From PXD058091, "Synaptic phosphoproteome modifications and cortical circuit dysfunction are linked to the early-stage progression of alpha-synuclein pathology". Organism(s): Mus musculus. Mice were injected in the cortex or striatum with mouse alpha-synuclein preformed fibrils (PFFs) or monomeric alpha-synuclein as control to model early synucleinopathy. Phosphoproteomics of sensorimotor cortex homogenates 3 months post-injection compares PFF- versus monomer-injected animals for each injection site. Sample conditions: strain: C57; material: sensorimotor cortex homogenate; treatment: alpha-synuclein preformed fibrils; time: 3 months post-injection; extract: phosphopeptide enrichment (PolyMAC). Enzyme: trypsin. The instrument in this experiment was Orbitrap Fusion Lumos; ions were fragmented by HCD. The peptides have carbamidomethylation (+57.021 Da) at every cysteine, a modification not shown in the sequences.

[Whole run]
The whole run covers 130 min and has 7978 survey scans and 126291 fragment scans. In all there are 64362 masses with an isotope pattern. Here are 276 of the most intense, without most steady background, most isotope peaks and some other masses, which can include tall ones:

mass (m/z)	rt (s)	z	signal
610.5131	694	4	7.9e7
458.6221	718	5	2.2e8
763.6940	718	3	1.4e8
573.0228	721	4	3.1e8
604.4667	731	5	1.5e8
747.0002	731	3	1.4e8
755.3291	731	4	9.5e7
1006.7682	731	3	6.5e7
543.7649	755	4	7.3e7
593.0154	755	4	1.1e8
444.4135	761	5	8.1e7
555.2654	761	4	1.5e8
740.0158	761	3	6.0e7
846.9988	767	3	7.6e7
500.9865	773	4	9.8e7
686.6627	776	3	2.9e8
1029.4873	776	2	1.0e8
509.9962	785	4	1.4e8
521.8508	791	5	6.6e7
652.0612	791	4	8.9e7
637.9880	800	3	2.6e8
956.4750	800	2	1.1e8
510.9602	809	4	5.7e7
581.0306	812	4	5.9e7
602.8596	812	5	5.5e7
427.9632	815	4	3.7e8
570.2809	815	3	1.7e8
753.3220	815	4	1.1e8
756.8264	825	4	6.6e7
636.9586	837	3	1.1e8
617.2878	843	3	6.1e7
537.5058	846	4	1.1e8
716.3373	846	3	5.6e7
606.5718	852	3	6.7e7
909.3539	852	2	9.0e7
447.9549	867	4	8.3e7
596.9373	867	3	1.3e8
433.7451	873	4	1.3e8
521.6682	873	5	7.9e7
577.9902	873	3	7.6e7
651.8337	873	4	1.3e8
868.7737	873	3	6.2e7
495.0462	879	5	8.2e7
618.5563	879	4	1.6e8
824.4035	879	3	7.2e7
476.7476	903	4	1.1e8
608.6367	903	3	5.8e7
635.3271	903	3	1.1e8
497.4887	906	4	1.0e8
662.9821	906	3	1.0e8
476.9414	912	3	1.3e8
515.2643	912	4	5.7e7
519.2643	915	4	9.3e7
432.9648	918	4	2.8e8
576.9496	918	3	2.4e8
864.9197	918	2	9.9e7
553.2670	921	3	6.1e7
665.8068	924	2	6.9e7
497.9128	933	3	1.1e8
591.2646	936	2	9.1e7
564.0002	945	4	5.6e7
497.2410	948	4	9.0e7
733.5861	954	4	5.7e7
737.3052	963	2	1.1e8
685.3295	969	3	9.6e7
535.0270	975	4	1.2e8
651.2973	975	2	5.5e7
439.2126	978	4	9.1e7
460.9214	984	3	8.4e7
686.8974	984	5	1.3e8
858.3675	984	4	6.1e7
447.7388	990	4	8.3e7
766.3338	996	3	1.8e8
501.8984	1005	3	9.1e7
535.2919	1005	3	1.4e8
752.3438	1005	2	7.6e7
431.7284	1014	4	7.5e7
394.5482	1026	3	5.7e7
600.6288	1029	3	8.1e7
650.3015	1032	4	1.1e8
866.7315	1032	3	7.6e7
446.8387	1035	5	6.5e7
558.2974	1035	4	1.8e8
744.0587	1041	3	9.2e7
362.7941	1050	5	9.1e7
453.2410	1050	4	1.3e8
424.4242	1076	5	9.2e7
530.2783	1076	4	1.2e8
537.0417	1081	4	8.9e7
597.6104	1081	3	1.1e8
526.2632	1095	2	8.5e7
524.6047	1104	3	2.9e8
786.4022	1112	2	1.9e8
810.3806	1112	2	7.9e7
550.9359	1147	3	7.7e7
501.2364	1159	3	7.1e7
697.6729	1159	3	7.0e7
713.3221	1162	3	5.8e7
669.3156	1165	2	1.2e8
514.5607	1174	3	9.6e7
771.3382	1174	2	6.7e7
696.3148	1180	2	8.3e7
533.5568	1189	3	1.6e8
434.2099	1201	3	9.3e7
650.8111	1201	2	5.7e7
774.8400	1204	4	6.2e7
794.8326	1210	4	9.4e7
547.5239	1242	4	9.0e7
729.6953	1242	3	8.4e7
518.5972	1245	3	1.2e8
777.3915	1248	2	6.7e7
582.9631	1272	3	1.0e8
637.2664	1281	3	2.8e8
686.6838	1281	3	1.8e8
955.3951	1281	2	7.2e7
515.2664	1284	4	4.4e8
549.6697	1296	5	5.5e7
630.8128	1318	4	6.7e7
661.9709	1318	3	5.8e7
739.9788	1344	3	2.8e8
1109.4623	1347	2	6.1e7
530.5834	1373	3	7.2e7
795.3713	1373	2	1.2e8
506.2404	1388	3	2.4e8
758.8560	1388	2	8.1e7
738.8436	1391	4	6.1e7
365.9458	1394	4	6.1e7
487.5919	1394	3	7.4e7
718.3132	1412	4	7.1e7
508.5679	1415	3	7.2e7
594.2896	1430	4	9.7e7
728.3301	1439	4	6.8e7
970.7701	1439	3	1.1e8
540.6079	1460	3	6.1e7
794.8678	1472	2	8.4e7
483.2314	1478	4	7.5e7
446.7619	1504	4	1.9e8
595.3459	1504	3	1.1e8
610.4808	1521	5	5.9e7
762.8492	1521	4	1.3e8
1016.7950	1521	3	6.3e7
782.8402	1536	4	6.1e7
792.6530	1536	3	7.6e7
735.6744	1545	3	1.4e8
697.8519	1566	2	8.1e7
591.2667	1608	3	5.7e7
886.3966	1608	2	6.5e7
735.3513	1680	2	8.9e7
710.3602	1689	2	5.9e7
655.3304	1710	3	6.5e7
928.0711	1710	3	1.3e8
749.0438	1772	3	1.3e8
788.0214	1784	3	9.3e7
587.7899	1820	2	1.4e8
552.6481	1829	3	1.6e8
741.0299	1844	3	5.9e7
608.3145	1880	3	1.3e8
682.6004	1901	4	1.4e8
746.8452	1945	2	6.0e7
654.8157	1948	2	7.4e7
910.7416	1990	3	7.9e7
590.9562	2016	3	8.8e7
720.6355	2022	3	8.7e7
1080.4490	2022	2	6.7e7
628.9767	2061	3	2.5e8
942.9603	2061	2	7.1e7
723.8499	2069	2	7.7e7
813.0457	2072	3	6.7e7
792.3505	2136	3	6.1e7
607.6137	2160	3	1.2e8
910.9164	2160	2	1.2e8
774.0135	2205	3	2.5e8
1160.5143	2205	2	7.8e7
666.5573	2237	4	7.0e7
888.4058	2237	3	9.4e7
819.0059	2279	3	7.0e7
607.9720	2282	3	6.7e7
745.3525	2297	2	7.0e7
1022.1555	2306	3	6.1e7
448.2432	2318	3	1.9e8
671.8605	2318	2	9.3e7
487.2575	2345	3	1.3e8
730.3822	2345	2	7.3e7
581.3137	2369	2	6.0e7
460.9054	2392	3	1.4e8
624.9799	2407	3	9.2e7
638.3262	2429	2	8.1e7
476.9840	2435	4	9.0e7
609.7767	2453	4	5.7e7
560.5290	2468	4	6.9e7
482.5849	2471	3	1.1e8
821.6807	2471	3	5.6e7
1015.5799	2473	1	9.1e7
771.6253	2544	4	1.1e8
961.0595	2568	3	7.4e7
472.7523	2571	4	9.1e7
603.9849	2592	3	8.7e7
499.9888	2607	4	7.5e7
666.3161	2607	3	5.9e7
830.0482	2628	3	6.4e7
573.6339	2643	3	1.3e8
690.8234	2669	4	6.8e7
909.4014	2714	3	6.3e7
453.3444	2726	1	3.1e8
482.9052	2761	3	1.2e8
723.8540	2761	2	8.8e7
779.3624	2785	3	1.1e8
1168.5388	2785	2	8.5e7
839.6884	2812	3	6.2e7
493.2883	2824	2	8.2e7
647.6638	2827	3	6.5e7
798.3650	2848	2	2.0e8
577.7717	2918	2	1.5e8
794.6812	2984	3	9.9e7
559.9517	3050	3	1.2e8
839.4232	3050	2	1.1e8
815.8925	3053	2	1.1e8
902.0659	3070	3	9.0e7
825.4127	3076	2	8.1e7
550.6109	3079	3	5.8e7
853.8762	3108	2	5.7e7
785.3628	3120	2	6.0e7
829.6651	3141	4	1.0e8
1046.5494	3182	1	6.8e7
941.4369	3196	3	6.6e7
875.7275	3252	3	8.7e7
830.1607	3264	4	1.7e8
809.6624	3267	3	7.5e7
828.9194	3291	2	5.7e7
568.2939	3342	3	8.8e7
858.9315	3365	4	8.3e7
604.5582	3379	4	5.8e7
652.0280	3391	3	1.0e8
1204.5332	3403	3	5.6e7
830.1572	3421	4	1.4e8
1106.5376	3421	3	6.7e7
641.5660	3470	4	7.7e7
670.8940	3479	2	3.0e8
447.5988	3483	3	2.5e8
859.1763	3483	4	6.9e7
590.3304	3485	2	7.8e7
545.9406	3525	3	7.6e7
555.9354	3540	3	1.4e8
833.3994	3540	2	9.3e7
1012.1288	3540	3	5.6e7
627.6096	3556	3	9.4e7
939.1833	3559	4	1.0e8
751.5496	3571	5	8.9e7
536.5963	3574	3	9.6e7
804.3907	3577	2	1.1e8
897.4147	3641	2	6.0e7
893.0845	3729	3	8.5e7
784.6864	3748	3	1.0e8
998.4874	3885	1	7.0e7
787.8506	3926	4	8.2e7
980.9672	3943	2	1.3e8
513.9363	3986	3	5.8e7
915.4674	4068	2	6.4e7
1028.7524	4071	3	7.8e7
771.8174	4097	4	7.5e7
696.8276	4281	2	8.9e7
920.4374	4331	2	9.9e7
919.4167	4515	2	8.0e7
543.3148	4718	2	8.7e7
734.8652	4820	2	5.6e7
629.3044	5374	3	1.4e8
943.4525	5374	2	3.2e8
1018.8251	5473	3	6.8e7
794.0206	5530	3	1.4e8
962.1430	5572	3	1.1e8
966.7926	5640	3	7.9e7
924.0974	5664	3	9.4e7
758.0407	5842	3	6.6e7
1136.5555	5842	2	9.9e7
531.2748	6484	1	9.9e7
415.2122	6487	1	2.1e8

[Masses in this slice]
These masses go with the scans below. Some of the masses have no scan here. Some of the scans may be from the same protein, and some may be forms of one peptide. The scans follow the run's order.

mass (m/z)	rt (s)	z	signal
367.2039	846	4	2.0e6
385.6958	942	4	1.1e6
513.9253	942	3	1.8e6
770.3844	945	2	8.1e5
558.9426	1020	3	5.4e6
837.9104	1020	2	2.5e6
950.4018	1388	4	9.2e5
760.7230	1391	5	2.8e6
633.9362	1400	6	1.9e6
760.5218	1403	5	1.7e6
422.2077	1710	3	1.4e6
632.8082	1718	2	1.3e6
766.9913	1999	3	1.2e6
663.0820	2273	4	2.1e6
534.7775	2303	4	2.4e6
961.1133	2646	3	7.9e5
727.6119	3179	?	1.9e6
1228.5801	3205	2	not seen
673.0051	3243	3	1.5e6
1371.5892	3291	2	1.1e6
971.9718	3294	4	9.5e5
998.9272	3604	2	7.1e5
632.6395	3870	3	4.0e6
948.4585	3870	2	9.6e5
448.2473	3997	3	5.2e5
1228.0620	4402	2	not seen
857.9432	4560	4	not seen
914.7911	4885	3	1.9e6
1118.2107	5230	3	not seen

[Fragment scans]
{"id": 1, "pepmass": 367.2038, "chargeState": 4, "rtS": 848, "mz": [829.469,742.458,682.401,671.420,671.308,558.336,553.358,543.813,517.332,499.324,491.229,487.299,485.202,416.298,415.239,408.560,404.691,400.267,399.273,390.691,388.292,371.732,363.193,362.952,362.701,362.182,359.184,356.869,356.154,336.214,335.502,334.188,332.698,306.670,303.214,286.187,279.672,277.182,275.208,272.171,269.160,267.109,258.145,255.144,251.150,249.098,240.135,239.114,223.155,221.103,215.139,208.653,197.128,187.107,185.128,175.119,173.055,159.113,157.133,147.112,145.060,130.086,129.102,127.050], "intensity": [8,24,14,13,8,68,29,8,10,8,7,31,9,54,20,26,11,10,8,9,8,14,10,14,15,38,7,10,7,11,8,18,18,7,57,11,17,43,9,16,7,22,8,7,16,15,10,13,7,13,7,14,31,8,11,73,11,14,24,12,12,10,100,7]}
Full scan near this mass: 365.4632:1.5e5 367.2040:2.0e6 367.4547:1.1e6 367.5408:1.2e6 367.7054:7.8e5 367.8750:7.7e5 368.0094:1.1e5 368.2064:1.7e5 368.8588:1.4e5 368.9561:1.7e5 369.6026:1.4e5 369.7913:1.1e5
What each peak is: y1 = 175.119, y3++ = 208.653, a2 = 215.139, y4++ = 277.182, y2-NH3 = 286.187, y2 = 303.214, y9++++ = 306.670, y5-H2O++ = 332.698, b3-H2O = 362.182, prec-H2O++++ = 362.701, prec-H2O++++ iso1 = 362.952, y3-NH3 = 399.273, y9+++ = 408.560, y6++ = 415.239, y3 = 416.298, b4-H2O = 491.229, y4 = 553.358, y5 = 682.401, y6 = 829.469
Proposed sequence: ELHEKFEHLKR
Confidence in the match: firm, 99%
From: Septin-8 (Septin8, Q8CHH9)

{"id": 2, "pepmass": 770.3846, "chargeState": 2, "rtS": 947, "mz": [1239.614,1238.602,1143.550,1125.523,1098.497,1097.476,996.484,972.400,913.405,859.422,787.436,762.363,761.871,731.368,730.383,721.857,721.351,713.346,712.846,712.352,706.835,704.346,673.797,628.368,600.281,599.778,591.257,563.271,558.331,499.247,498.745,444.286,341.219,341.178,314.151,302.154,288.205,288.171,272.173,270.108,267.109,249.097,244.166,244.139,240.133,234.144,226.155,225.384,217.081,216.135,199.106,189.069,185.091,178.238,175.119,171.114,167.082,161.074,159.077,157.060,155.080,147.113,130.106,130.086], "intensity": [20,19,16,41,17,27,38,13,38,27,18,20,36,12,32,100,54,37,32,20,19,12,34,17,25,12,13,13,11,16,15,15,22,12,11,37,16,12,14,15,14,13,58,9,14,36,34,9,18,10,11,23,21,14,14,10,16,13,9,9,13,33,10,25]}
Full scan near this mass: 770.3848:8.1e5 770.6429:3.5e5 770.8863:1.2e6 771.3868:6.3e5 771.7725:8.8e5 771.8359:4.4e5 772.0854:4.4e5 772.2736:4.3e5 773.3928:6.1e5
What each peak is: y1-NH3 = 130.086, y1 = 147.113, a2 = 161.074, b2 = 189.069, y2-H2O = 216.135, y2 = 234.144, b3 = 302.154, y9++ = 498.745, y9++ iso1 = 499.247, y5 = 558.331, y10++ = 563.271, y7 = 730.383, prec-NH3++ = 761.871, y8 = 859.422, y9 = 996.484, y10 = 1125.523, y11 = 1238.602, y11 iso1 = 1239.614
Proposed sequence: GMIIEHEGDRPASK
Confidence in the match: firm, 99%
From: Sodium/calcium exchanger 1 (Slc8a1, P70414)

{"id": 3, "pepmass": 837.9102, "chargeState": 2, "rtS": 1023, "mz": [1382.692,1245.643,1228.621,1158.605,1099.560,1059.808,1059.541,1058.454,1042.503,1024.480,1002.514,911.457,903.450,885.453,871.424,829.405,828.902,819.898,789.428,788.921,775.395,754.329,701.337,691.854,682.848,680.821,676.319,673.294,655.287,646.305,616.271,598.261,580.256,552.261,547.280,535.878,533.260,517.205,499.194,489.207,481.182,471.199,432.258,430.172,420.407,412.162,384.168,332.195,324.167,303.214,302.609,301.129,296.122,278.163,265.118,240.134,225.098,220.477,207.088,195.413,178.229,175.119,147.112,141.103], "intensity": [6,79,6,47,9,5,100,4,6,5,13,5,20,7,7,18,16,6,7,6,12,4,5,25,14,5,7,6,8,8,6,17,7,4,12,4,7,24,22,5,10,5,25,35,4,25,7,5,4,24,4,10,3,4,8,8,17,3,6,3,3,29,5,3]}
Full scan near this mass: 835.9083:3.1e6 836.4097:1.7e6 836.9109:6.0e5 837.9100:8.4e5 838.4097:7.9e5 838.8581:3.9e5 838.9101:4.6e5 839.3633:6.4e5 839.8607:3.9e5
What each peak is: y1 = 175.119, int. HS-H2O = 207.088, int. HS = 225.098, a2 = 265.118, int. YH = 301.129, y2 = 303.214, int. HSV = 324.167, b3-H2O = 412.162, b3 = 430.172, y3 = 432.258, a4 = 489.207, b4-H2O = 499.194, b4 = 517.205, y4 = 547.280, b5-H2O = 598.261, b5 = 616.271, b6-H2O = 655.287, b6 = 673.294, y5 = 676.319, y12-H2O++ = 682.848, y12++ = 691.854, y6 = 775.395, prec-H2O++ = 828.902, prec-NH3++ = 829.405, y7-H2O = 885.453, y7 = 903.450, y8 = 1002.514, y9-NH3 = 1042.503, y9 = 1059.541, y10 = 1158.605, y11-NH3 = 1228.621, y11 = 1245.643, y12 = 1382.692
Proposed sequence: EYHSVGVQVEDEKR
Confidence in the match: firm, 99%
From: Disks large-associated protein 2 (Dlgap2, Q8BJ42)

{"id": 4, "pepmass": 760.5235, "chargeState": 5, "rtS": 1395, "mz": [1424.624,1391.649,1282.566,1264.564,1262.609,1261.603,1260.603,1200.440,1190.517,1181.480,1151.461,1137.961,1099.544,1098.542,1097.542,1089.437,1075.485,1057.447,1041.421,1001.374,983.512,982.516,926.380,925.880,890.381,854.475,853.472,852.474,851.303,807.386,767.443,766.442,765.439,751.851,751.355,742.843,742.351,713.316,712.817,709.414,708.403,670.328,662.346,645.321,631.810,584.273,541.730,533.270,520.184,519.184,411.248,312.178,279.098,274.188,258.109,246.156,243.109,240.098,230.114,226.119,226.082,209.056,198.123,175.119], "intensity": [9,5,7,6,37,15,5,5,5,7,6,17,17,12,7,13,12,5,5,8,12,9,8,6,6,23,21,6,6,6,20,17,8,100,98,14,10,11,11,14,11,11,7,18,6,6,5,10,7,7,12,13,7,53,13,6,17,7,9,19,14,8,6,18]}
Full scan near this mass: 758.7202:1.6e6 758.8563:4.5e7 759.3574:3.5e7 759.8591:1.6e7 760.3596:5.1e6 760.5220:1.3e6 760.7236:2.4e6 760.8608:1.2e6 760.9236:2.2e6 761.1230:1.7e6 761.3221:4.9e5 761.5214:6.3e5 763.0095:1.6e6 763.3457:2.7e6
What each peak is: y1 = 175.119, b2-NH3 = 226.082, y4-NH3++ = 230.114, b2 = 243.109, y2 = 274.188, y5 = 533.270, y6 = 670.328, y12++ = 712.817, y12++ iso1 = 713.316, y7 = 807.386, y15++ = 925.880, y15++ iso1 = 926.380, y9 = 1075.485, y18++ = 1089.437, y19++ = 1137.961, y20++ = 1181.480, y10 = 1190.517, y12 = 1424.624
Proposed sequence: NQPQLCAGHTCGLSPPDDCEHPHDHMHHGSDVR
Confidence in the match: good, 90%
From: Disks large-associated protein 2 (Dlgap2, Q8BJ42)

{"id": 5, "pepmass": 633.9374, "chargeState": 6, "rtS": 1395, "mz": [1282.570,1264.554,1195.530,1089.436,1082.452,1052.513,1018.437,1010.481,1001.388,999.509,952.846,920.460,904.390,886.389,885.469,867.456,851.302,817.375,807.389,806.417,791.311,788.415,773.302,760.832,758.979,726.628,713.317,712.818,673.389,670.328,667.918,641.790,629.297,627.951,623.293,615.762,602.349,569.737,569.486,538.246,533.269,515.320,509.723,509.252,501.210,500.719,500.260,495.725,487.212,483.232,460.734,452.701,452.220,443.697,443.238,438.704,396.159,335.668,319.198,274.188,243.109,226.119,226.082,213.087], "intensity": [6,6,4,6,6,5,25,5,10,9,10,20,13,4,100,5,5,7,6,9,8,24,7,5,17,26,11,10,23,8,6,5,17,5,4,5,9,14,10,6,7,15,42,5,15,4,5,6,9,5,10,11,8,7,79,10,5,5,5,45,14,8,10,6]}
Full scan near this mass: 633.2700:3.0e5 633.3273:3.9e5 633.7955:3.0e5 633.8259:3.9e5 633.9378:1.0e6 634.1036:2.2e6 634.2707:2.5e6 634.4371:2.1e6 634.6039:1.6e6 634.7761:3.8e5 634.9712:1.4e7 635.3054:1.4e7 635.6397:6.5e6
The same neutral mass as scan 4, in a different charge state and at about the same time. Shared peaks include scan 4's b2, y2, y5, y6, y7, y12++ and y18++.
What each peak is: b2-NH3 = 226.082, b2 = 243.109, y2 = 274.188, y6++ = 335.668, y5 = 533.269, y9++ = 538.246, y6 = 670.328, y12++ = 712.818, y12++ iso1 = 713.317, y18+++ = 726.628, y19+++ = 758.979, y7 = 807.389, y18++ = 1089.436
Proposed sequence: NQPQLCAGHTCGLSPPDDCEHPHDHMHHGSDVR
Confidence in the match: good, 90%
From: Disks large-associated protein 2 (Dlgap2, Q8BJ42)

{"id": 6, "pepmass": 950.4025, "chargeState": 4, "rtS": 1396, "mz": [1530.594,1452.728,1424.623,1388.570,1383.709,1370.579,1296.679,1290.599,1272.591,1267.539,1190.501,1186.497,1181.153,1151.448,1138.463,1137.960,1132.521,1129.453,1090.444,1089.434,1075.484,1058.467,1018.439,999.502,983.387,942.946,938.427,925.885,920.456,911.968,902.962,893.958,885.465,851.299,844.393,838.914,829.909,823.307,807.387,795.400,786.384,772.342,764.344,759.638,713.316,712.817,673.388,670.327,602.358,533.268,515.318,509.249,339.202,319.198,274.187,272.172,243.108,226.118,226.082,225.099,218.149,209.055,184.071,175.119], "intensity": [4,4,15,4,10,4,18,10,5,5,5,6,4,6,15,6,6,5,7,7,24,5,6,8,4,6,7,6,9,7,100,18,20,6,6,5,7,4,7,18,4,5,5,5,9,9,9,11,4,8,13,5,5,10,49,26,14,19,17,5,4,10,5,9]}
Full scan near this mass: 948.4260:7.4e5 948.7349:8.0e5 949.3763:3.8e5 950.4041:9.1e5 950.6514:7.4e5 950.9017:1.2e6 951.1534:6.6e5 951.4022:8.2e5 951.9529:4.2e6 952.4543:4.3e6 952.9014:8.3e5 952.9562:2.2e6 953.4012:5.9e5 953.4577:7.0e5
Same neutral mass as scan 5, at another charge and at about the same time. The peaks in common include that scan's b2, y2, y5, y6, y7, y12++ and y18++.
What each peak is: y1 = 175.119, b2-H2O = 225.099, b2-NH3 = 226.082, b2 = 243.108, y2 = 274.187, int. PQL = 339.202, y5 = 533.268, y6 = 670.327, y12++ = 712.817, y12++ iso1 = 713.316, y13-H2O++ = 772.342, y7 = 807.387, y15++ = 925.885, y8 = 938.427, y16++ = 983.387, y9-NH3 = 1058.467, y9 = 1075.484, y18++ = 1089.434, y19-NH3++ = 1129.453, y19++ = 1137.960, y19++ iso1 = 1138.463, y10 = 1190.501, b11 = 1267.539, y12 = 1424.623
Proposed sequence: NQPQLCAGHTCGLSPPDDCEHPHDHMHHGSDVR
Confidence in the match: good, 90%
From: Disks large-associated protein 2 (Dlgap2, Q8BJ42)

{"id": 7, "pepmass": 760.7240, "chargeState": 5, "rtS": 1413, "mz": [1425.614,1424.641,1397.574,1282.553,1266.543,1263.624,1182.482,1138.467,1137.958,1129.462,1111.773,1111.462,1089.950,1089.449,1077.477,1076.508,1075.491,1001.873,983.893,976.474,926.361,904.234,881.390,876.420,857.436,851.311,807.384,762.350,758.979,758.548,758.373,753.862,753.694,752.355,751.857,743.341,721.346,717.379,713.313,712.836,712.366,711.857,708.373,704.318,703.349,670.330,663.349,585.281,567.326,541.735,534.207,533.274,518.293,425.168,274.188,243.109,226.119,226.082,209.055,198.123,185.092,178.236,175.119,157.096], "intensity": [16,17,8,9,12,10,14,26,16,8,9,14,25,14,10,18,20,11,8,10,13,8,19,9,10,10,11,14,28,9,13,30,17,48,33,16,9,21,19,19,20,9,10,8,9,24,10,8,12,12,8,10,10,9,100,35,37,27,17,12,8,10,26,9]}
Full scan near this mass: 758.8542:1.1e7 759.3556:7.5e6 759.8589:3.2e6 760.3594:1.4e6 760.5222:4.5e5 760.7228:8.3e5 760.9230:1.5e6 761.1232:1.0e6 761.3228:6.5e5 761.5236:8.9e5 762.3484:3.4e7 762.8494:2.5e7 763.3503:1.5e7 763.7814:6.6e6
What each peak is: y1 = 175.119, b2-NH3 = 226.082, b2 = 243.109, y2 = 274.188, int. PPDD = 425.168, y5 = 533.274, y6 = 670.330, y19+++ = 758.979, y7 = 807.384, y9 = 1075.491, y18++ = 1089.449, y18++ iso1 = 1089.950, y19-NH3++ = 1129.462, y19++ = 1137.958, y19++ iso1 = 1138.467, y22++ = 1266.543, y12 = 1424.641
Proposed sequence: NQPQLCAGHTCGLSPPDDCEHPHDHMHHGSDVR at M+1
Confidence in the match: good, 90%
From: Disks large-associated protein 2 (Dlgap2, Q8BJ42)

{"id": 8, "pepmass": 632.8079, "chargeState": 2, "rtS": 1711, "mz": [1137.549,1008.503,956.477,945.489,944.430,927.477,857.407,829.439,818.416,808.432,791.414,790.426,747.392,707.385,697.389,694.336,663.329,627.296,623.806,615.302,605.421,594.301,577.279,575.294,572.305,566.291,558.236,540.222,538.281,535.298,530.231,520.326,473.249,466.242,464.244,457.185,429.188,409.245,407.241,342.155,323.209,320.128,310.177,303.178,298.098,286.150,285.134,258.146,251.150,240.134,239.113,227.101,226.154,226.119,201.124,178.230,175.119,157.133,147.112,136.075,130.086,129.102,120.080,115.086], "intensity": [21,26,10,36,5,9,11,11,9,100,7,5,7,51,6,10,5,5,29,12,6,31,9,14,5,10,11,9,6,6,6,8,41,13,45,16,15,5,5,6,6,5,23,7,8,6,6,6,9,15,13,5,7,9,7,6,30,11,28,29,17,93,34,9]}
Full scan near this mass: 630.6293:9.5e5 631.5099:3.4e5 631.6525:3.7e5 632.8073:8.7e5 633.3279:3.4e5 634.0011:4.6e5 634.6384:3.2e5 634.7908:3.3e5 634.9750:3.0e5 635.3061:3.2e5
What each peak is: imm(F) = 120.080, imm(Y) = 136.075, y1 = 175.119, int. HT = 239.113, int. FH = 285.134, y2-NH3 = 286.150, y2 = 303.178, b3 = 320.128, int. GFH = 342.155, a4 = 429.188, b4 = 457.185, y7-H2O++ = 464.244, y3 = 466.242, y7++ = 473.249, b5-H2O = 540.222, b5 = 558.236, y9-H2O++ = 566.291, y9++ = 575.294, y4-NH3 = 577.279, y4 = 594.301, prec-H2O++ = 623.806, y5 = 707.385, y6-H2O = 790.426, y6 = 808.432, y7-H2O = 927.477, b8-H2O = 944.430, y7 = 945.489
Proposed sequence: DGFHTLQYQR
Confidence in the match: firm, 99%
From: Disks large-associated protein 2 (Dlgap2, Q8BJ42)
Probable co-eluting peptide: KESYSVYVYK (2+, m/z 633.33): y1 = 147.112, b2 = 258.146, y2 = 310.177, y3 = 409.245, y4 = 572.305, b7 = 857.407, b8 = 956.477, y8 = 1008.503, y9 = 1137.549

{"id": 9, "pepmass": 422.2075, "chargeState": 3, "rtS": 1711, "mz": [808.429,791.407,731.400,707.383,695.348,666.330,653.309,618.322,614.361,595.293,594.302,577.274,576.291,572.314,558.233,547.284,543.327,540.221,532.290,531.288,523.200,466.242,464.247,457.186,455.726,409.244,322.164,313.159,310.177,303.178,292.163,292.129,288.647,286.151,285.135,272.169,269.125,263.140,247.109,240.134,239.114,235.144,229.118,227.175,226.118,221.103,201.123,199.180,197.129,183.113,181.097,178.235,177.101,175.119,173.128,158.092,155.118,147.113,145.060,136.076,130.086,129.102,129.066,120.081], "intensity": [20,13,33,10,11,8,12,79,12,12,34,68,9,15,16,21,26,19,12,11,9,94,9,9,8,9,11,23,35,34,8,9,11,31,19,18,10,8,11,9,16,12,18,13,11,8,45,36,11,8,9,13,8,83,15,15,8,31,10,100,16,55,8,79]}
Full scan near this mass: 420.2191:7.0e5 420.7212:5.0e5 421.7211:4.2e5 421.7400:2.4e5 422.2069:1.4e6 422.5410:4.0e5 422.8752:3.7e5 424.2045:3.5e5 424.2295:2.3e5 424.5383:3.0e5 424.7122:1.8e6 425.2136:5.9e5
The same neutral mass as scan 8, in a different charge state and at about the same time. The peaks in common include that scan's b4, b5, y1, y2, y3, y4, y5 and y6.
What each peak is: imm(F) = 120.081, imm(Y) = 136.076, a2 = 145.060, y1-NH3 = 158.092, y1 = 175.119, int. HT-H2O = 221.103, int. HT = 239.114, int. FH = 285.135, y2-NH3 = 286.151, a3 = 292.129, y2 = 303.178, b4 = 457.186, y7-H2O++ = 464.247, y3 = 466.242, b5-H2O = 540.221, b5 = 558.233, y4-H2O = 576.291, y4-NH3 = 577.274, y4 = 594.302, b6-H2O = 653.309, y5 = 707.383, y6-NH3 = 791.407, y6 = 808.429
Proposed sequence: DGFHTLQYQR
Confidence in the match: firm, 99%
From: Disks large-associated protein 2 (Dlgap2, Q8BJ42)

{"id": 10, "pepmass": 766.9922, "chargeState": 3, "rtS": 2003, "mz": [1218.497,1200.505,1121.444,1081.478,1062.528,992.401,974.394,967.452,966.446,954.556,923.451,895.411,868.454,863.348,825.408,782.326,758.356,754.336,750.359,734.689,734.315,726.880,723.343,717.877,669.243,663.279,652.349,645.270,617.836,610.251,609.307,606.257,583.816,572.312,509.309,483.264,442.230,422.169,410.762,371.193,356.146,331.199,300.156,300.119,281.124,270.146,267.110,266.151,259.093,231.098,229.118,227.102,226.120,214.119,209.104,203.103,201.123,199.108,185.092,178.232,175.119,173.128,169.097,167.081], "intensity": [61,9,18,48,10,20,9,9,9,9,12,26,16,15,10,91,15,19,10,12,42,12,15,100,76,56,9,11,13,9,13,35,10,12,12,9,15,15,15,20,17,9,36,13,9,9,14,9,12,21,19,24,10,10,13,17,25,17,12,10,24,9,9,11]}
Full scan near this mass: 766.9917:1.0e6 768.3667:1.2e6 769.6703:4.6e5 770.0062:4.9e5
What each peak is: int. PS-H2O = 167.081, int. PS = 185.092, int. PE-CO = 199.108, int. DI-CO = 201.123, b2 = 209.104, int. AGP = 226.120, int. PE = 227.102, int. DI = 229.118, int. EE-CO = 231.098, int. EE = 259.093, int. IAD = 300.156, int. PEE = 356.146, y3 = 422.169, y5 = 606.257, y6-H2O = 645.270, y6 = 663.279, b7 = 669.243, y7 = 734.315, a8 = 754.336, b8 = 782.326, b9 = 895.411, b10 = 966.446, b10 iso1 = 967.452, y9-H2O = 974.394, y9 = 992.401, b11 = 1081.478, y10 = 1121.444, y11 = 1218.497
Proposed sequence: HAAGCGDIIADPEEEAGPSCDK
Confidence in the match: firm, 99%
From: a variant or close relative of APC membrane recruitment protein 2 (Amer2, Q8CCJ4)

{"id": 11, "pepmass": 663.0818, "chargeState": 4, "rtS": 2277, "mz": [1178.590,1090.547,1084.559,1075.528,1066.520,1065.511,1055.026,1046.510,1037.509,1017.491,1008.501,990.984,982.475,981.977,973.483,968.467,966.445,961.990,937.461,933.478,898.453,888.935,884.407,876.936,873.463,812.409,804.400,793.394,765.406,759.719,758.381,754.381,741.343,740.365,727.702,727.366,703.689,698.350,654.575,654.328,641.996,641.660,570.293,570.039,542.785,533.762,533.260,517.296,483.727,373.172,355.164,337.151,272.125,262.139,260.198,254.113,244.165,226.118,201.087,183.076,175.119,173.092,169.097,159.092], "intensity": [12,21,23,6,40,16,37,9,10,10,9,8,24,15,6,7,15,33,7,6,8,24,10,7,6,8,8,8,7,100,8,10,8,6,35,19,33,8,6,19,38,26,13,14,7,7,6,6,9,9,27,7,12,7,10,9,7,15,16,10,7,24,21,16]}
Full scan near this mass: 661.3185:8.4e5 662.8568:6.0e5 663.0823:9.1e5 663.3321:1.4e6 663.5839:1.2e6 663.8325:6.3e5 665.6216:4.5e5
What each peak is: imm(W) = 159.092, int. PA = 169.097, a2 = 173.092, b2-H2O = 183.076, b2 = 201.087, int. PGA = 226.118, b3-H2O = 254.113, y2 = 262.139, b3 = 272.125, b4-H2O = 355.164, b4 = 373.172, y19+++ = 641.660, y19+++ iso1 = 641.996, int. PAWGLE = 654.328, y20+++ = 703.689, y21+++ = 727.366, y21+++ iso1 = 727.702, y8-H2O = 740.365, y8-NH3 = 741.343, y22+++ = 759.719, y23+++ = 793.394, y16++ = 812.409, y17++ = 876.936, y18++ = 933.478, b18-H2O++ = 937.461, y19++ = 961.990, y20-NH3++ = 1046.510, y20++ = 1055.026, y21++ = 1090.547
Proposed sequence: EAATPAWGLEQRPGAAERPEAGAADK
Confidence in the match: good, 90%
From: Protein CUSTOS (Custos, Q3UY34)

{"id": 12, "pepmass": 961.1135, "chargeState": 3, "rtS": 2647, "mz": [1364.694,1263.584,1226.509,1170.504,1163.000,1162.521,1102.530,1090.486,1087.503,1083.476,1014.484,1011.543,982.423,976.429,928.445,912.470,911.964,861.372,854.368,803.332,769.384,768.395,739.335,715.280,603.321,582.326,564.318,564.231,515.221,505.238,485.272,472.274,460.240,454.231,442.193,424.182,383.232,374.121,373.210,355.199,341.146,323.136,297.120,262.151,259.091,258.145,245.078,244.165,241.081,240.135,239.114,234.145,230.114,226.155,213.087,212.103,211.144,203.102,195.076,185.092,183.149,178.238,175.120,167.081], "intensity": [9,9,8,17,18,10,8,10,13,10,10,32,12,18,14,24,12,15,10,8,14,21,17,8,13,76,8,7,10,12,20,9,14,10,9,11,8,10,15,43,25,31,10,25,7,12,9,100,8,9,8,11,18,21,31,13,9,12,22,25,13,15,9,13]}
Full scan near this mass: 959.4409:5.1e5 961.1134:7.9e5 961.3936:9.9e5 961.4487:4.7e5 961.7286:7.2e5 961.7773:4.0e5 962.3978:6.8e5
What each peak is: y1 = 175.120, b2-H2O = 185.092, b2 = 203.102, b5++ = 258.145, y2 = 262.151, y4 = 505.238, y6 = 739.335, y7 = 854.368, prec-H3PO4+++ = 928.445, y8 = 982.423, b19++ = 1014.484, y9 = 1083.476, y10 = 1170.504
Proposed sequence: TTSKPLIS[+79.9663]VTAQSSTESTQDAYQDSR
Confidence in the match: speculative, 25%
Not ruled out: TTS[+79.9663]KPLISVTAQSSTESTQDAYQDSR [speculative, 15%]; T[+79.9663]TSKPLISVTAQSSTESTQDAYQDSR [speculative, 10%]; TTSKPLISVTAQS[+79.9663]STESTQDAYQDSR [speculative, 10%]
The peaks do not settle the modification site.
From: Disks large-associated protein 2 (Dlgap2, Q8BJ42), if the peptide is right

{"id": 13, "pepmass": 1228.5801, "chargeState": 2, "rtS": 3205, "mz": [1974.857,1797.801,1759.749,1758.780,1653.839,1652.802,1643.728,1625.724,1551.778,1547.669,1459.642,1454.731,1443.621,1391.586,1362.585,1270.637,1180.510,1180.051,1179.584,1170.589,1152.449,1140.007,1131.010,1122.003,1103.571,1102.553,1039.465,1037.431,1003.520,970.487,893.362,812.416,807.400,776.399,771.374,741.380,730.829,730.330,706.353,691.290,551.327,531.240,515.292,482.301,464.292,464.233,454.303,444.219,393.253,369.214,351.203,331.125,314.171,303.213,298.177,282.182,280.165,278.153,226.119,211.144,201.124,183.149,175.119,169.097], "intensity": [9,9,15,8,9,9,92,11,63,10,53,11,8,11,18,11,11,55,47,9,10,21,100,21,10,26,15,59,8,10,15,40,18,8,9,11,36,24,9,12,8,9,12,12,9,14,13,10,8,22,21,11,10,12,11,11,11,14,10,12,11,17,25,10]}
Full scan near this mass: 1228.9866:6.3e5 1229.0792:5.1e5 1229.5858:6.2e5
What each peak is: y1 = 175.119, b7-H3PO4 = 706.353, y14++ = 776.399, b8-H3PO4 = 807.400, y18++ = 1003.520, y9 = 1102.553, prec-H3PO4++ = 1179.584, y11 = 1270.637, y13 = 1454.731, y14 = 1551.778, y15 = 1652.802
Proposed sequence: GPES[+79.9663]PQKTPPSPAPPSFEEQLR
Confidence in the match: fair, 80%
Not ruled out: GPESPQKT[+79.9663]PPSPAPPSFEEQLR [speculative, 5%]
The peaks do not settle the modification site.
From: Ankyrin repeat domain-containing protein 13D (Ankrd13d, Q6PD24)

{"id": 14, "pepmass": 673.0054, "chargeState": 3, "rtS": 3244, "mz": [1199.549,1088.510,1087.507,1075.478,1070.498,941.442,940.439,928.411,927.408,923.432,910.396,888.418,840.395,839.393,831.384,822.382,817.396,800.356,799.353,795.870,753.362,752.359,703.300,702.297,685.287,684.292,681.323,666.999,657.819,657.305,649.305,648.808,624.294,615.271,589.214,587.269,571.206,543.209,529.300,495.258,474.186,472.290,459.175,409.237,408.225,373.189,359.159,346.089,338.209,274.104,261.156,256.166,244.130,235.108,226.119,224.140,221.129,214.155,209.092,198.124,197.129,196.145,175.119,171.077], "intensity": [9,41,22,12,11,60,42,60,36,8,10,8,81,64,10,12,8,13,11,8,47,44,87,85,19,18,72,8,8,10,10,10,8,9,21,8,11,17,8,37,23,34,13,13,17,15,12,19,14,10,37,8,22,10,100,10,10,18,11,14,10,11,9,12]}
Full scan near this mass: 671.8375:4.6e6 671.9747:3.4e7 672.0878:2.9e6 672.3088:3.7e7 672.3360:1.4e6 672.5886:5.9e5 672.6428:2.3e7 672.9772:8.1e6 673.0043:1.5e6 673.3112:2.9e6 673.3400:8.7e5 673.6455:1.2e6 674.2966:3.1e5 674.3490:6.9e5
What each peak is: y1 = 175.119, a2 = 214.155, b2-H2O = 224.140, b3-NH3 = 338.209, b4-NH3 = 409.237, y4 = 472.290, prec-NH3+++ = 666.999, y14++ = 795.870, y15-H2O++ = 822.382, y15++ = 831.384
Proposed sequence: QLLAALAQSNHDTT[+79.9663]PTVR at M+1
Confidence in the match: speculative, 20%
Not ruled out: QLLAALAQSNHDT[+79.9663]TPTVR at M+1 [speculative, 10%]; QLLAALAQS[+79.9663]NHDTTPTVR at M+1 [speculative, 5%]
The peaks do not settle the modification site.
From: Pannexin-2 (Panx2, Q6IMP4), if the peptide is right

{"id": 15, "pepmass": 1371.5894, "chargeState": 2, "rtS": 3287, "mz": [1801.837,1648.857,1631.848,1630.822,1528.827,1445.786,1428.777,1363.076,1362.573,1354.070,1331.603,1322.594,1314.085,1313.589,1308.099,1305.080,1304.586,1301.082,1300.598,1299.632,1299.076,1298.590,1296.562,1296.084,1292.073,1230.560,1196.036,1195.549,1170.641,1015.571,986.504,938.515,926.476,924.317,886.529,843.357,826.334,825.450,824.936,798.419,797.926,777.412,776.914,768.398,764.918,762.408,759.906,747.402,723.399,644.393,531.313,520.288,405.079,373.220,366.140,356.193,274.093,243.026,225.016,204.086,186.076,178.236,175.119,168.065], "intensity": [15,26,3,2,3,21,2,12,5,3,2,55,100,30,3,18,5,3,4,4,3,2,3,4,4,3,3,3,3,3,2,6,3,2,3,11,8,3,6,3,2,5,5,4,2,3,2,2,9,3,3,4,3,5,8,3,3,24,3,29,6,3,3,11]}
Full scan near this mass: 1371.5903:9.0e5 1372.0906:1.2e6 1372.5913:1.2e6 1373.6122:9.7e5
What each peak is: y1 = 175.119, y3-NH3 = 356.193, y3 = 373.220, y4 = 520.288, b8-H3PO4 = 843.357, b8-NH3 = 924.317, y8 = 938.515, y22++ = 1195.549, prec-H3PO4++ = 1322.594, prec-H2O++ = 1362.573, prec-NH3++ = 1363.076, y17 = 1801.837
Proposed sequence: QGS[+79.9663]RESTDGSTNSNSSEGTFIFPTR
Confidence in the match: fair, 70%
Not ruled out: QGSRES[+79.9663]TDGSTNSNSSEGTFIFPTR [speculative, 15%]
The peaks do not settle the modification site.
From: Regulating synaptic membrane exocytosis protein 3 (Rims3, Q80U57)

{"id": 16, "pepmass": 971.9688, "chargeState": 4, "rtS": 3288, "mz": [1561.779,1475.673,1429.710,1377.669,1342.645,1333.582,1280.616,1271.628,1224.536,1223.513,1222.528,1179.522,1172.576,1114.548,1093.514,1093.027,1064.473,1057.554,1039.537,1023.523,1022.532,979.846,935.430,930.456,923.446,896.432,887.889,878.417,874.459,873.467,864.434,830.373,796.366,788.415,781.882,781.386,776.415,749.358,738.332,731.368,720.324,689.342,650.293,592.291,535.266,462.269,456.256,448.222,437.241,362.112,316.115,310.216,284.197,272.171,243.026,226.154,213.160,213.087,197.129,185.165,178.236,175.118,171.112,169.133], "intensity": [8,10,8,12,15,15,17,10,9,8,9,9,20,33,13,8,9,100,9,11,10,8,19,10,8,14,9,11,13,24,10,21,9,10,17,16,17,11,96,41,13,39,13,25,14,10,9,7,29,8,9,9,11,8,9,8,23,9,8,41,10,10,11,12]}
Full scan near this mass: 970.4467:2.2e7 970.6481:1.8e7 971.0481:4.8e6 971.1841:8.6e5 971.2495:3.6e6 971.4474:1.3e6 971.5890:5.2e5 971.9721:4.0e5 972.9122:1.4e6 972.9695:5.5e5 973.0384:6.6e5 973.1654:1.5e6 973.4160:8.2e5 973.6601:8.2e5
What each peak is: y1 = 175.118, a2 = 185.165, b2 = 213.160, y2 = 272.171, b3 = 284.197, int. AED = 316.115, y9++ = 437.241, y8 = 776.415, y9 = 873.467, y11-H2O = 1039.537, y11 = 1057.554, y12 = 1172.576, y15 = 1429.710
Proposed sequence: LVAEDSFAGPVLQEKPSASS[+79.9663]PQHSAVDPSPPAAGHAPR
Confidence in the match: tentative, 45%
Not ruled out: LVAEDS[+79.9663]FAGPVLQEKPSASSPQHSAVDPSPPAAGHAPR [speculative, 20%]; LVAEDSFAGPVLQEKPS[+79.9663]ASSPQHSAVDPSPPAAGHAPR [speculative, 15%]; LVAEDSFAGPVLQEKPSAS[+79.9663]SPQHSAVDPSPPAAGHAPR [speculative, 10%]
The peaks do not settle the modification site.
From: Centrosomal protein of 104 kDa (Cep104, Q80V31)
Probable co-eluting peptide: KVDVDEYDENKFVDEEDGGDGQAGPDEGEVDSCLR (4+, m/z 972.66): y4 = 535.266, y5 = 650.293, y6 = 749.358, y9 = 1064.473

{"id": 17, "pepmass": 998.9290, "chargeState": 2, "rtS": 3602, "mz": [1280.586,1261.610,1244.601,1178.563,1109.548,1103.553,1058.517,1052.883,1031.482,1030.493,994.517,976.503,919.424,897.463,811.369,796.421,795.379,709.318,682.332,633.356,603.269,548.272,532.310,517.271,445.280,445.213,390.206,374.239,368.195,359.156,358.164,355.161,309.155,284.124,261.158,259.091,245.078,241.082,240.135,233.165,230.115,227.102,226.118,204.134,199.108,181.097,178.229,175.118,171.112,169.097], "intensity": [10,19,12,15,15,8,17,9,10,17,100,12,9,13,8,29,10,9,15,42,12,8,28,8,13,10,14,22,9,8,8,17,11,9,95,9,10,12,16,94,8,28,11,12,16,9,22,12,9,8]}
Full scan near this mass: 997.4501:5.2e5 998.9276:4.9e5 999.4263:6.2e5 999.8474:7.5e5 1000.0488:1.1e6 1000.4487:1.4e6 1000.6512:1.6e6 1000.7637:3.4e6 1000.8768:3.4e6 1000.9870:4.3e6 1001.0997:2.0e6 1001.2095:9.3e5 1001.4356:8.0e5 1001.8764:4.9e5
What each peak is: int. LG = 171.112, int. PT-H2O = 181.097, int. PT = 199.108, y2 = 204.134, a2 = 233.165, int. ED = 245.078, b2 = 261.158, int. LED = 358.164, y4 = 374.239, b3 = 390.206, y5 = 445.280, y6 = 532.310, y7 = 633.356, y8 = 796.421, y9 = 897.463, y10-H2O = 976.503, y10 = 994.517, y11 = 1109.548, y12-H3PO4 = 1178.563
Proposed sequence: FLEDDTS[+79.9663]DPTYTSALGGK
Confidence in the match: good, 90%
Not ruled out: FLEDDT[+79.9663]SDPTYTSALGGK [speculative, 10%]
The peaks do not settle the modification site.
From: Ephrin type-B receptor 2 (Ephb2, P54763)

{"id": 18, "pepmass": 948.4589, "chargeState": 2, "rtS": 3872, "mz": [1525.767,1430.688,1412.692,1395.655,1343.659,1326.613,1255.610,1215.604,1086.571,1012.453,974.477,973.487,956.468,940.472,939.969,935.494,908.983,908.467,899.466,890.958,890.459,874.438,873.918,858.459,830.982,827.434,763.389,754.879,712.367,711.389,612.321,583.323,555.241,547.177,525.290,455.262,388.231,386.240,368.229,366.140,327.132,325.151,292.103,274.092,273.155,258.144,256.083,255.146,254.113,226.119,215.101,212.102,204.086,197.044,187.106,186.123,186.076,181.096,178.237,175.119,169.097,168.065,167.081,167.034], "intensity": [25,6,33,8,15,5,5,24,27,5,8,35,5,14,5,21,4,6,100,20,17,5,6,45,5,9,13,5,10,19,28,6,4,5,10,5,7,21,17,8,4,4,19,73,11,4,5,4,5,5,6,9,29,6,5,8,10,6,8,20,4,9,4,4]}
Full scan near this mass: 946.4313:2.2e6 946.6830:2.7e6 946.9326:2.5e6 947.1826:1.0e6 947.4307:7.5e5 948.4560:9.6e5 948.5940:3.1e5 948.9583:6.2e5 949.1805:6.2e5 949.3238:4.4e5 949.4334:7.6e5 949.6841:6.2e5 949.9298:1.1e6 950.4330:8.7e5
What each peak is: int. VS-H2O = 169.097, y1 = 175.119, int. GK = 186.123, int. VS = 187.106, b3-H2O = 255.146, b3 = 273.155, b4-H2O = 368.229, b4 = 386.240, y3 = 388.231, b5-H3PO4 = 455.262, y4 = 525.290, b6-H3PO4 = 583.323, y5 = 612.321, y6 = 711.389, b7-H3PO4 = 712.367, y13-H3PO4++ = 763.389, y14-H3PO4++ = 827.434, y7 = 858.459, prec-H3PO4++ = 899.466, b9-H3PO4 = 940.472, y8-NH3 = 956.468, y8 = 973.487, y9 = 1086.571, y10 = 1215.604, y11 = 1343.659, y12-H3PO4 = 1412.692, y13-H3PO4 = 1525.767
Proposed sequence: SGKLS[+79.9663]QELDFVSHNVR
Confidence in the match: firm, 99%
From: Nucleobindin-1 (Nucb1, Q02819)

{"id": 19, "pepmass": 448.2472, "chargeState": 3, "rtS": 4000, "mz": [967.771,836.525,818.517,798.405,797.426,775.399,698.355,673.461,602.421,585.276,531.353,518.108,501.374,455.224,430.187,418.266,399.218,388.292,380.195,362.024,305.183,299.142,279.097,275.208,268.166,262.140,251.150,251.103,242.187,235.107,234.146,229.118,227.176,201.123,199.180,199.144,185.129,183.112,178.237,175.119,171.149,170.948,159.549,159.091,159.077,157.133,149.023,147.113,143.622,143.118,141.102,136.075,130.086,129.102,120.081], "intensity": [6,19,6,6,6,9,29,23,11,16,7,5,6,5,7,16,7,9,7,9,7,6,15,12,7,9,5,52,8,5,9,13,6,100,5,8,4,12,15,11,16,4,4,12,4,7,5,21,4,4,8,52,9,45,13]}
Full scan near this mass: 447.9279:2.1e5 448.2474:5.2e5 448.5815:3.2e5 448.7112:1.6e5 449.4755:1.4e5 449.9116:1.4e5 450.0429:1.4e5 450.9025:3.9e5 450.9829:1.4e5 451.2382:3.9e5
What each peak is: y1-H2O = 129.102, y1-NH3 = 130.086, imm(Y) = 136.075, y1 = 147.113, a2 = 201.123, b2 = 229.118, y2 = 275.208, y3 = 388.292, y4 = 501.374, y5 = 602.421, y6 = 673.461, y7-H2O = 818.517, y7 = 836.525
Proposed sequence: DLDYYATLLKK
Confidence in the match: firm, 99%
From: AP-1 complex subunit beta-1 (Ap1b1, O35643)

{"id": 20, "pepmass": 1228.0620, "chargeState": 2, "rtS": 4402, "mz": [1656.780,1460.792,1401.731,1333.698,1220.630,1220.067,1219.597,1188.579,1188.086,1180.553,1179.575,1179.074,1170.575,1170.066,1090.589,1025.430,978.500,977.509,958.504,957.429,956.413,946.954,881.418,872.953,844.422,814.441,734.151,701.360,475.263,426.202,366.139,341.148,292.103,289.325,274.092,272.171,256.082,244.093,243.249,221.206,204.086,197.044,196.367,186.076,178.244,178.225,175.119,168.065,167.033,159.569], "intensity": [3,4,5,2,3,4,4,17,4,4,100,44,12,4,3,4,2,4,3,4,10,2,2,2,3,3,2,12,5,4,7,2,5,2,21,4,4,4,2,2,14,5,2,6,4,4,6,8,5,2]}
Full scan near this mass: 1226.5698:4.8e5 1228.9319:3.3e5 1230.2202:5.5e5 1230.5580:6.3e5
What each peak is: y1 = 175.119, b4-H2O = 366.139, int. PEAQ = 426.202, y4 = 475.263, y6 = 701.360, y7 = 814.441, b9 = 956.413, y8 = 977.509, b10-H3PO4 = 1025.430, y9 = 1090.589, prec-H3PO4++ = 1179.074, prec-H3PO4++ iso1 = 1179.575, y12-H3PO4 = 1401.731, b15-H3PO4 = 1656.780
Proposed sequence: [-17.0265]-QNSATERADS[+79.9663]IEIYIPEAQTR
Confidence in the match: good, 90%
From: Disks large-associated protein 2 (Dlgap2, Q8BJ42)

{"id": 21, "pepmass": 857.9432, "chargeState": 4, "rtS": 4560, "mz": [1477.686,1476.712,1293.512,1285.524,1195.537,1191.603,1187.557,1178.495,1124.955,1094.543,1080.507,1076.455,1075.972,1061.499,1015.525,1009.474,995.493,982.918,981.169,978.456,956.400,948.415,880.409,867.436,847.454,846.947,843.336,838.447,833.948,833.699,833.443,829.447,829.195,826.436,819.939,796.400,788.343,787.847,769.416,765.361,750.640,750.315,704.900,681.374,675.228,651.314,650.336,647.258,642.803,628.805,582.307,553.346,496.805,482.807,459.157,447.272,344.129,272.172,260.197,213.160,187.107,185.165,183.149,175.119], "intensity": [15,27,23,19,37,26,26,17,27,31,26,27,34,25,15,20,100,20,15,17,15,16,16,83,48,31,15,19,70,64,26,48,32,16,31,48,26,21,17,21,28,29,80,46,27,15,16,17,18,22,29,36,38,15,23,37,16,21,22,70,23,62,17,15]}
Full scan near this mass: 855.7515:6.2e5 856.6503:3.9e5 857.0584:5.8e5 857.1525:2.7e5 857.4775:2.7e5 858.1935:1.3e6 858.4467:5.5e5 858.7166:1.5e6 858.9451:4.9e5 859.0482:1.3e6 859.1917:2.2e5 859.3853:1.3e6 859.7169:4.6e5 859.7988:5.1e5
What each peak is: y2 = 260.197, b8++ = 447.272, b9++ = 496.805, b10++ = 553.346, b13++ = 704.900, y14++ = 819.939, prec-H3PO4++++ = 833.443, prec-H3PO4++++ iso1 = 833.699, prec-H3PO4++++ iso2 = 833.948, b26-NH3++ = 1476.712
Proposed sequence: RRPTPATLVLTSDQSS[+79.9663]PEIDEDRIPNSLLK
Confidence in the match: tentative, 45%
Not ruled out: RRPTPATLVLTSDQS[+79.9663]SPEIDEDRIPNSLLK [speculative, 10%]
The peaks do not settle the modification site.
From: Protein phosphatase 1 regulatory subunit 1A (Ppp1r1a, Q9ERT9), if the peptide is right

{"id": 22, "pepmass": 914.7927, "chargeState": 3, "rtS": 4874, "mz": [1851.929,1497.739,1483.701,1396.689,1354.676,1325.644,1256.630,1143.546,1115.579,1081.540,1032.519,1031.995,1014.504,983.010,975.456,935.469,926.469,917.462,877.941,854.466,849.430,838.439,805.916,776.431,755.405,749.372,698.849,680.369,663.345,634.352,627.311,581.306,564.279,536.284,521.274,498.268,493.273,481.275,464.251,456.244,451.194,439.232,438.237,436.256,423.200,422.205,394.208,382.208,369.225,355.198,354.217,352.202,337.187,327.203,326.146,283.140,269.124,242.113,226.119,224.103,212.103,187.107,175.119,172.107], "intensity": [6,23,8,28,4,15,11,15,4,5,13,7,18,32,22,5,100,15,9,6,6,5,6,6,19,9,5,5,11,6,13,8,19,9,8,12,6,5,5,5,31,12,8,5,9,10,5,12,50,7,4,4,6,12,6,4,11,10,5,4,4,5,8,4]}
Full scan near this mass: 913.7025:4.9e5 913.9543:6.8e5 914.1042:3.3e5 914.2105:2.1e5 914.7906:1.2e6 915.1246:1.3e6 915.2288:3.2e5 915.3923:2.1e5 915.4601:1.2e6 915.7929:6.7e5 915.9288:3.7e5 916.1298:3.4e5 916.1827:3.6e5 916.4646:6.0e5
What each peak is: a3 = 172.107, y1 = 175.119, int. GPG = 212.103, int. PGS-H2O = 224.103, int. AGP = 226.119, int. PGS = 242.113, int. PGN = 269.124, int. AGPG = 283.140, int. GPGN = 326.146, int. NLV = 327.203, y3-NH3 = 352.202, int. LPGS = 355.198, y3 = 369.225, int. PGNL = 382.208, b6-NH3 = 451.194, int. PGSLT = 456.244, int. PGNLV = 481.275, y4 = 498.268, b7-NH3 = 564.279, b7 = 581.306, y5 = 627.311, b8-NH3 = 663.345, b8 = 680.369, y12-H3PO4++ = 698.849, y13-H3PO4++ = 749.372, y6 = 755.405, b9-NH3 = 776.431, y14-H3PO4++ = 805.916, y15-H3PO4++ = 849.430, y7 = 854.466, y16-H3PO4++ = 877.941, y17-H3PO4++ = 926.469, y17++ = 975.456, y18-H3PO4++ = 983.010, y8 = 1014.504, y18++ = 1031.995, y19++ = 1081.540, y9 = 1143.546, y10 = 1256.630, y11-H3PO4 = 1325.644, y12-H3PO4 = 1396.689, y13-H3PO4 = 1497.739, y17-H3PO4 = 1851.929
Proposed sequence: AAGPGNLVLPGSLTAS[+79.9663]LECVKEEPPR
Confidence in the match: firm, 99%
From: APC membrane recruitment protein 2 (Amer2, Q8CCJ4)

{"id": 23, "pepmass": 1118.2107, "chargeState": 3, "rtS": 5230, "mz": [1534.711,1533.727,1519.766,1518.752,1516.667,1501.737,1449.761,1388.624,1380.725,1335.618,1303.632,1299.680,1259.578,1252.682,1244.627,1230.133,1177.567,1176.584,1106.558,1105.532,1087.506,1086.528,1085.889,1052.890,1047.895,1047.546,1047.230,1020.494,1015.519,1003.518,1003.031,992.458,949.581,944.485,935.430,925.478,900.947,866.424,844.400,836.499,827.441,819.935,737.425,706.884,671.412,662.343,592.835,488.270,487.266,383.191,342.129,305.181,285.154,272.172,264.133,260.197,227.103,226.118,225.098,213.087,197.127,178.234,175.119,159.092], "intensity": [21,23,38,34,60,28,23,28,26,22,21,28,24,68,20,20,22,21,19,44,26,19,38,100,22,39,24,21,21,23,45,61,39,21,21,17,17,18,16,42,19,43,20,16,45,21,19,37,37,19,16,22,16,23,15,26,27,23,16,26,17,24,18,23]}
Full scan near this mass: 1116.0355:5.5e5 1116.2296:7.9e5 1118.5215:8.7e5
What each peak is: y2 = 260.197, y10++ = 592.835, y6 = 671.412, y12++ = 706.884, b7 = 737.425, y14++ = 819.935, b8 = 836.499, b9 = 949.581, b12 = 1252.682, y11 = 1299.680, b13 = 1380.725, b14-H3PO4 = 1449.761
Proposed sequence: RPTPATLVLTSDQS[+79.9663]S[+79.9663]PEIDEDRIPNSLLK
Confidence in the match: good, 85%
From: Protein phosphatase 1 regulatory subunit 1A (Ppp1r1a, Q9ERT9)

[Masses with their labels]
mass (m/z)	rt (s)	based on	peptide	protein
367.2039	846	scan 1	ELHEKFEHLKR	Septin8
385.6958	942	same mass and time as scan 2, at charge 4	GMIIEHEGDRPASK	Slc8a1
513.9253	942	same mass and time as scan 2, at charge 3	GMIIEHEGDRPASK	Slc8a1
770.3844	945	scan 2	GMIIEHEGDRPASK	Slc8a1
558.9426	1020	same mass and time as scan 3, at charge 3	EYHSVGVQVEDEKR	Dlgap2
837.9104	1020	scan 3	EYHSVGVQVEDEKR	Dlgap2
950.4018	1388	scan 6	NQPQLCAGHTCGLSPPDDCEHPHDHMHHGSDVR	Dlgap2
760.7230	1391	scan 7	NQPQLCAGHTCGLSPPDDCEHPHDHMHHGSDVR at M+1	Dlgap2
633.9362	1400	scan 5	NQPQLCAGHTCGLSPPDDCEHPHDHMHHGSDVR	Dlgap2
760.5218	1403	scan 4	NQPQLCAGHTCGLSPPDDCEHPHDHMHHGSDVR	Dlgap2
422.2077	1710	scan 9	DGFHTLQYQR	Dlgap2
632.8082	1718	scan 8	DGFHTLQYQR	Dlgap2
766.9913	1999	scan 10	HAAGCGDIIADPEEEAGPSCDK	a variant or close relative of Amer2
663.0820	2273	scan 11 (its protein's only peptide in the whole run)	EAATPAWGLEQRPGAAERPEAGAADK	Custos (rests on one peptide)
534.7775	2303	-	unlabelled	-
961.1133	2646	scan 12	TTSKPLIS[+79.9663]VTAQSSTESTQDAYQDSR (only a guess)	Dlgap2, if the peptide is right
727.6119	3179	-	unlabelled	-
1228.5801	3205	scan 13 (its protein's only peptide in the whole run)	GPES[+79.9663]PQKTPPSPAPPSFEEQLR (site uncertain)	Ankrd13d (rests on one peptide)
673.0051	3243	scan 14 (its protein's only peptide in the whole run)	QLLAALAQSNHDTT[+79.9663]PTVR at M+1 (only a guess)	Panx2, if the peptide is right (rests on one peptide)
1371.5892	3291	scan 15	QGS[+79.9663]RESTDGSTNSNSSEGTFIFPTR (site uncertain)	Rims3
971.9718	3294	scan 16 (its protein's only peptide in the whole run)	LVAEDSFAGPVLQEKPSASS[+79.9663]PQHSAVDPSPPAAGHAPR (site uncertain)	Cep104 (rests on one peptide)
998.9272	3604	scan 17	FLEDDTS[+79.9663]DPTYTSALGGK (site uncertain)	Ephb2
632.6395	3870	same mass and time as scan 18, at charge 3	SGKLS[+79.9663]QELDFVSHNVR	Nucb1
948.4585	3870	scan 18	SGKLS[+79.9663]QELDFVSHNVR	Nucb1
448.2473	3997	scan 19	DLDYYATLLKK	Ap1b1
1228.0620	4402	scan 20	[-17.0265]-QNSATERADS[+79.9663]IEIYIPEAQTR	Dlgap2
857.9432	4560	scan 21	RRPTPATLVLTSDQSS[+79.9663]PEIDEDRIPNSLLK (only a guess)	Ppp1r1a, if the peptide is right
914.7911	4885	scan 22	AAGPGNLVLPGSLTAS[+79.9663]LECVKEEPPR	Amer2
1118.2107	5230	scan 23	RPTPATLVLTSDQS[+79.9663]S[+79.9663]PEIDEDRIPNSLLK	Ppp1r1a

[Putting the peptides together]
- Scans 3, 4, 5, 6, 7, 8, 9 and 20: 4 peptides of Disks large-associated protein 2 (Dlgap2, Q8BJ42). These scans cover residues 88-120, 208-217, 754-767 and 1038-1058 of its 1059 residues. Scan 12 may belong here too.
- Scans 10 and 22: 2 peptides of APC membrane recruitment protein 2 (Amer2, Q8CCJ4) or of its close relatives.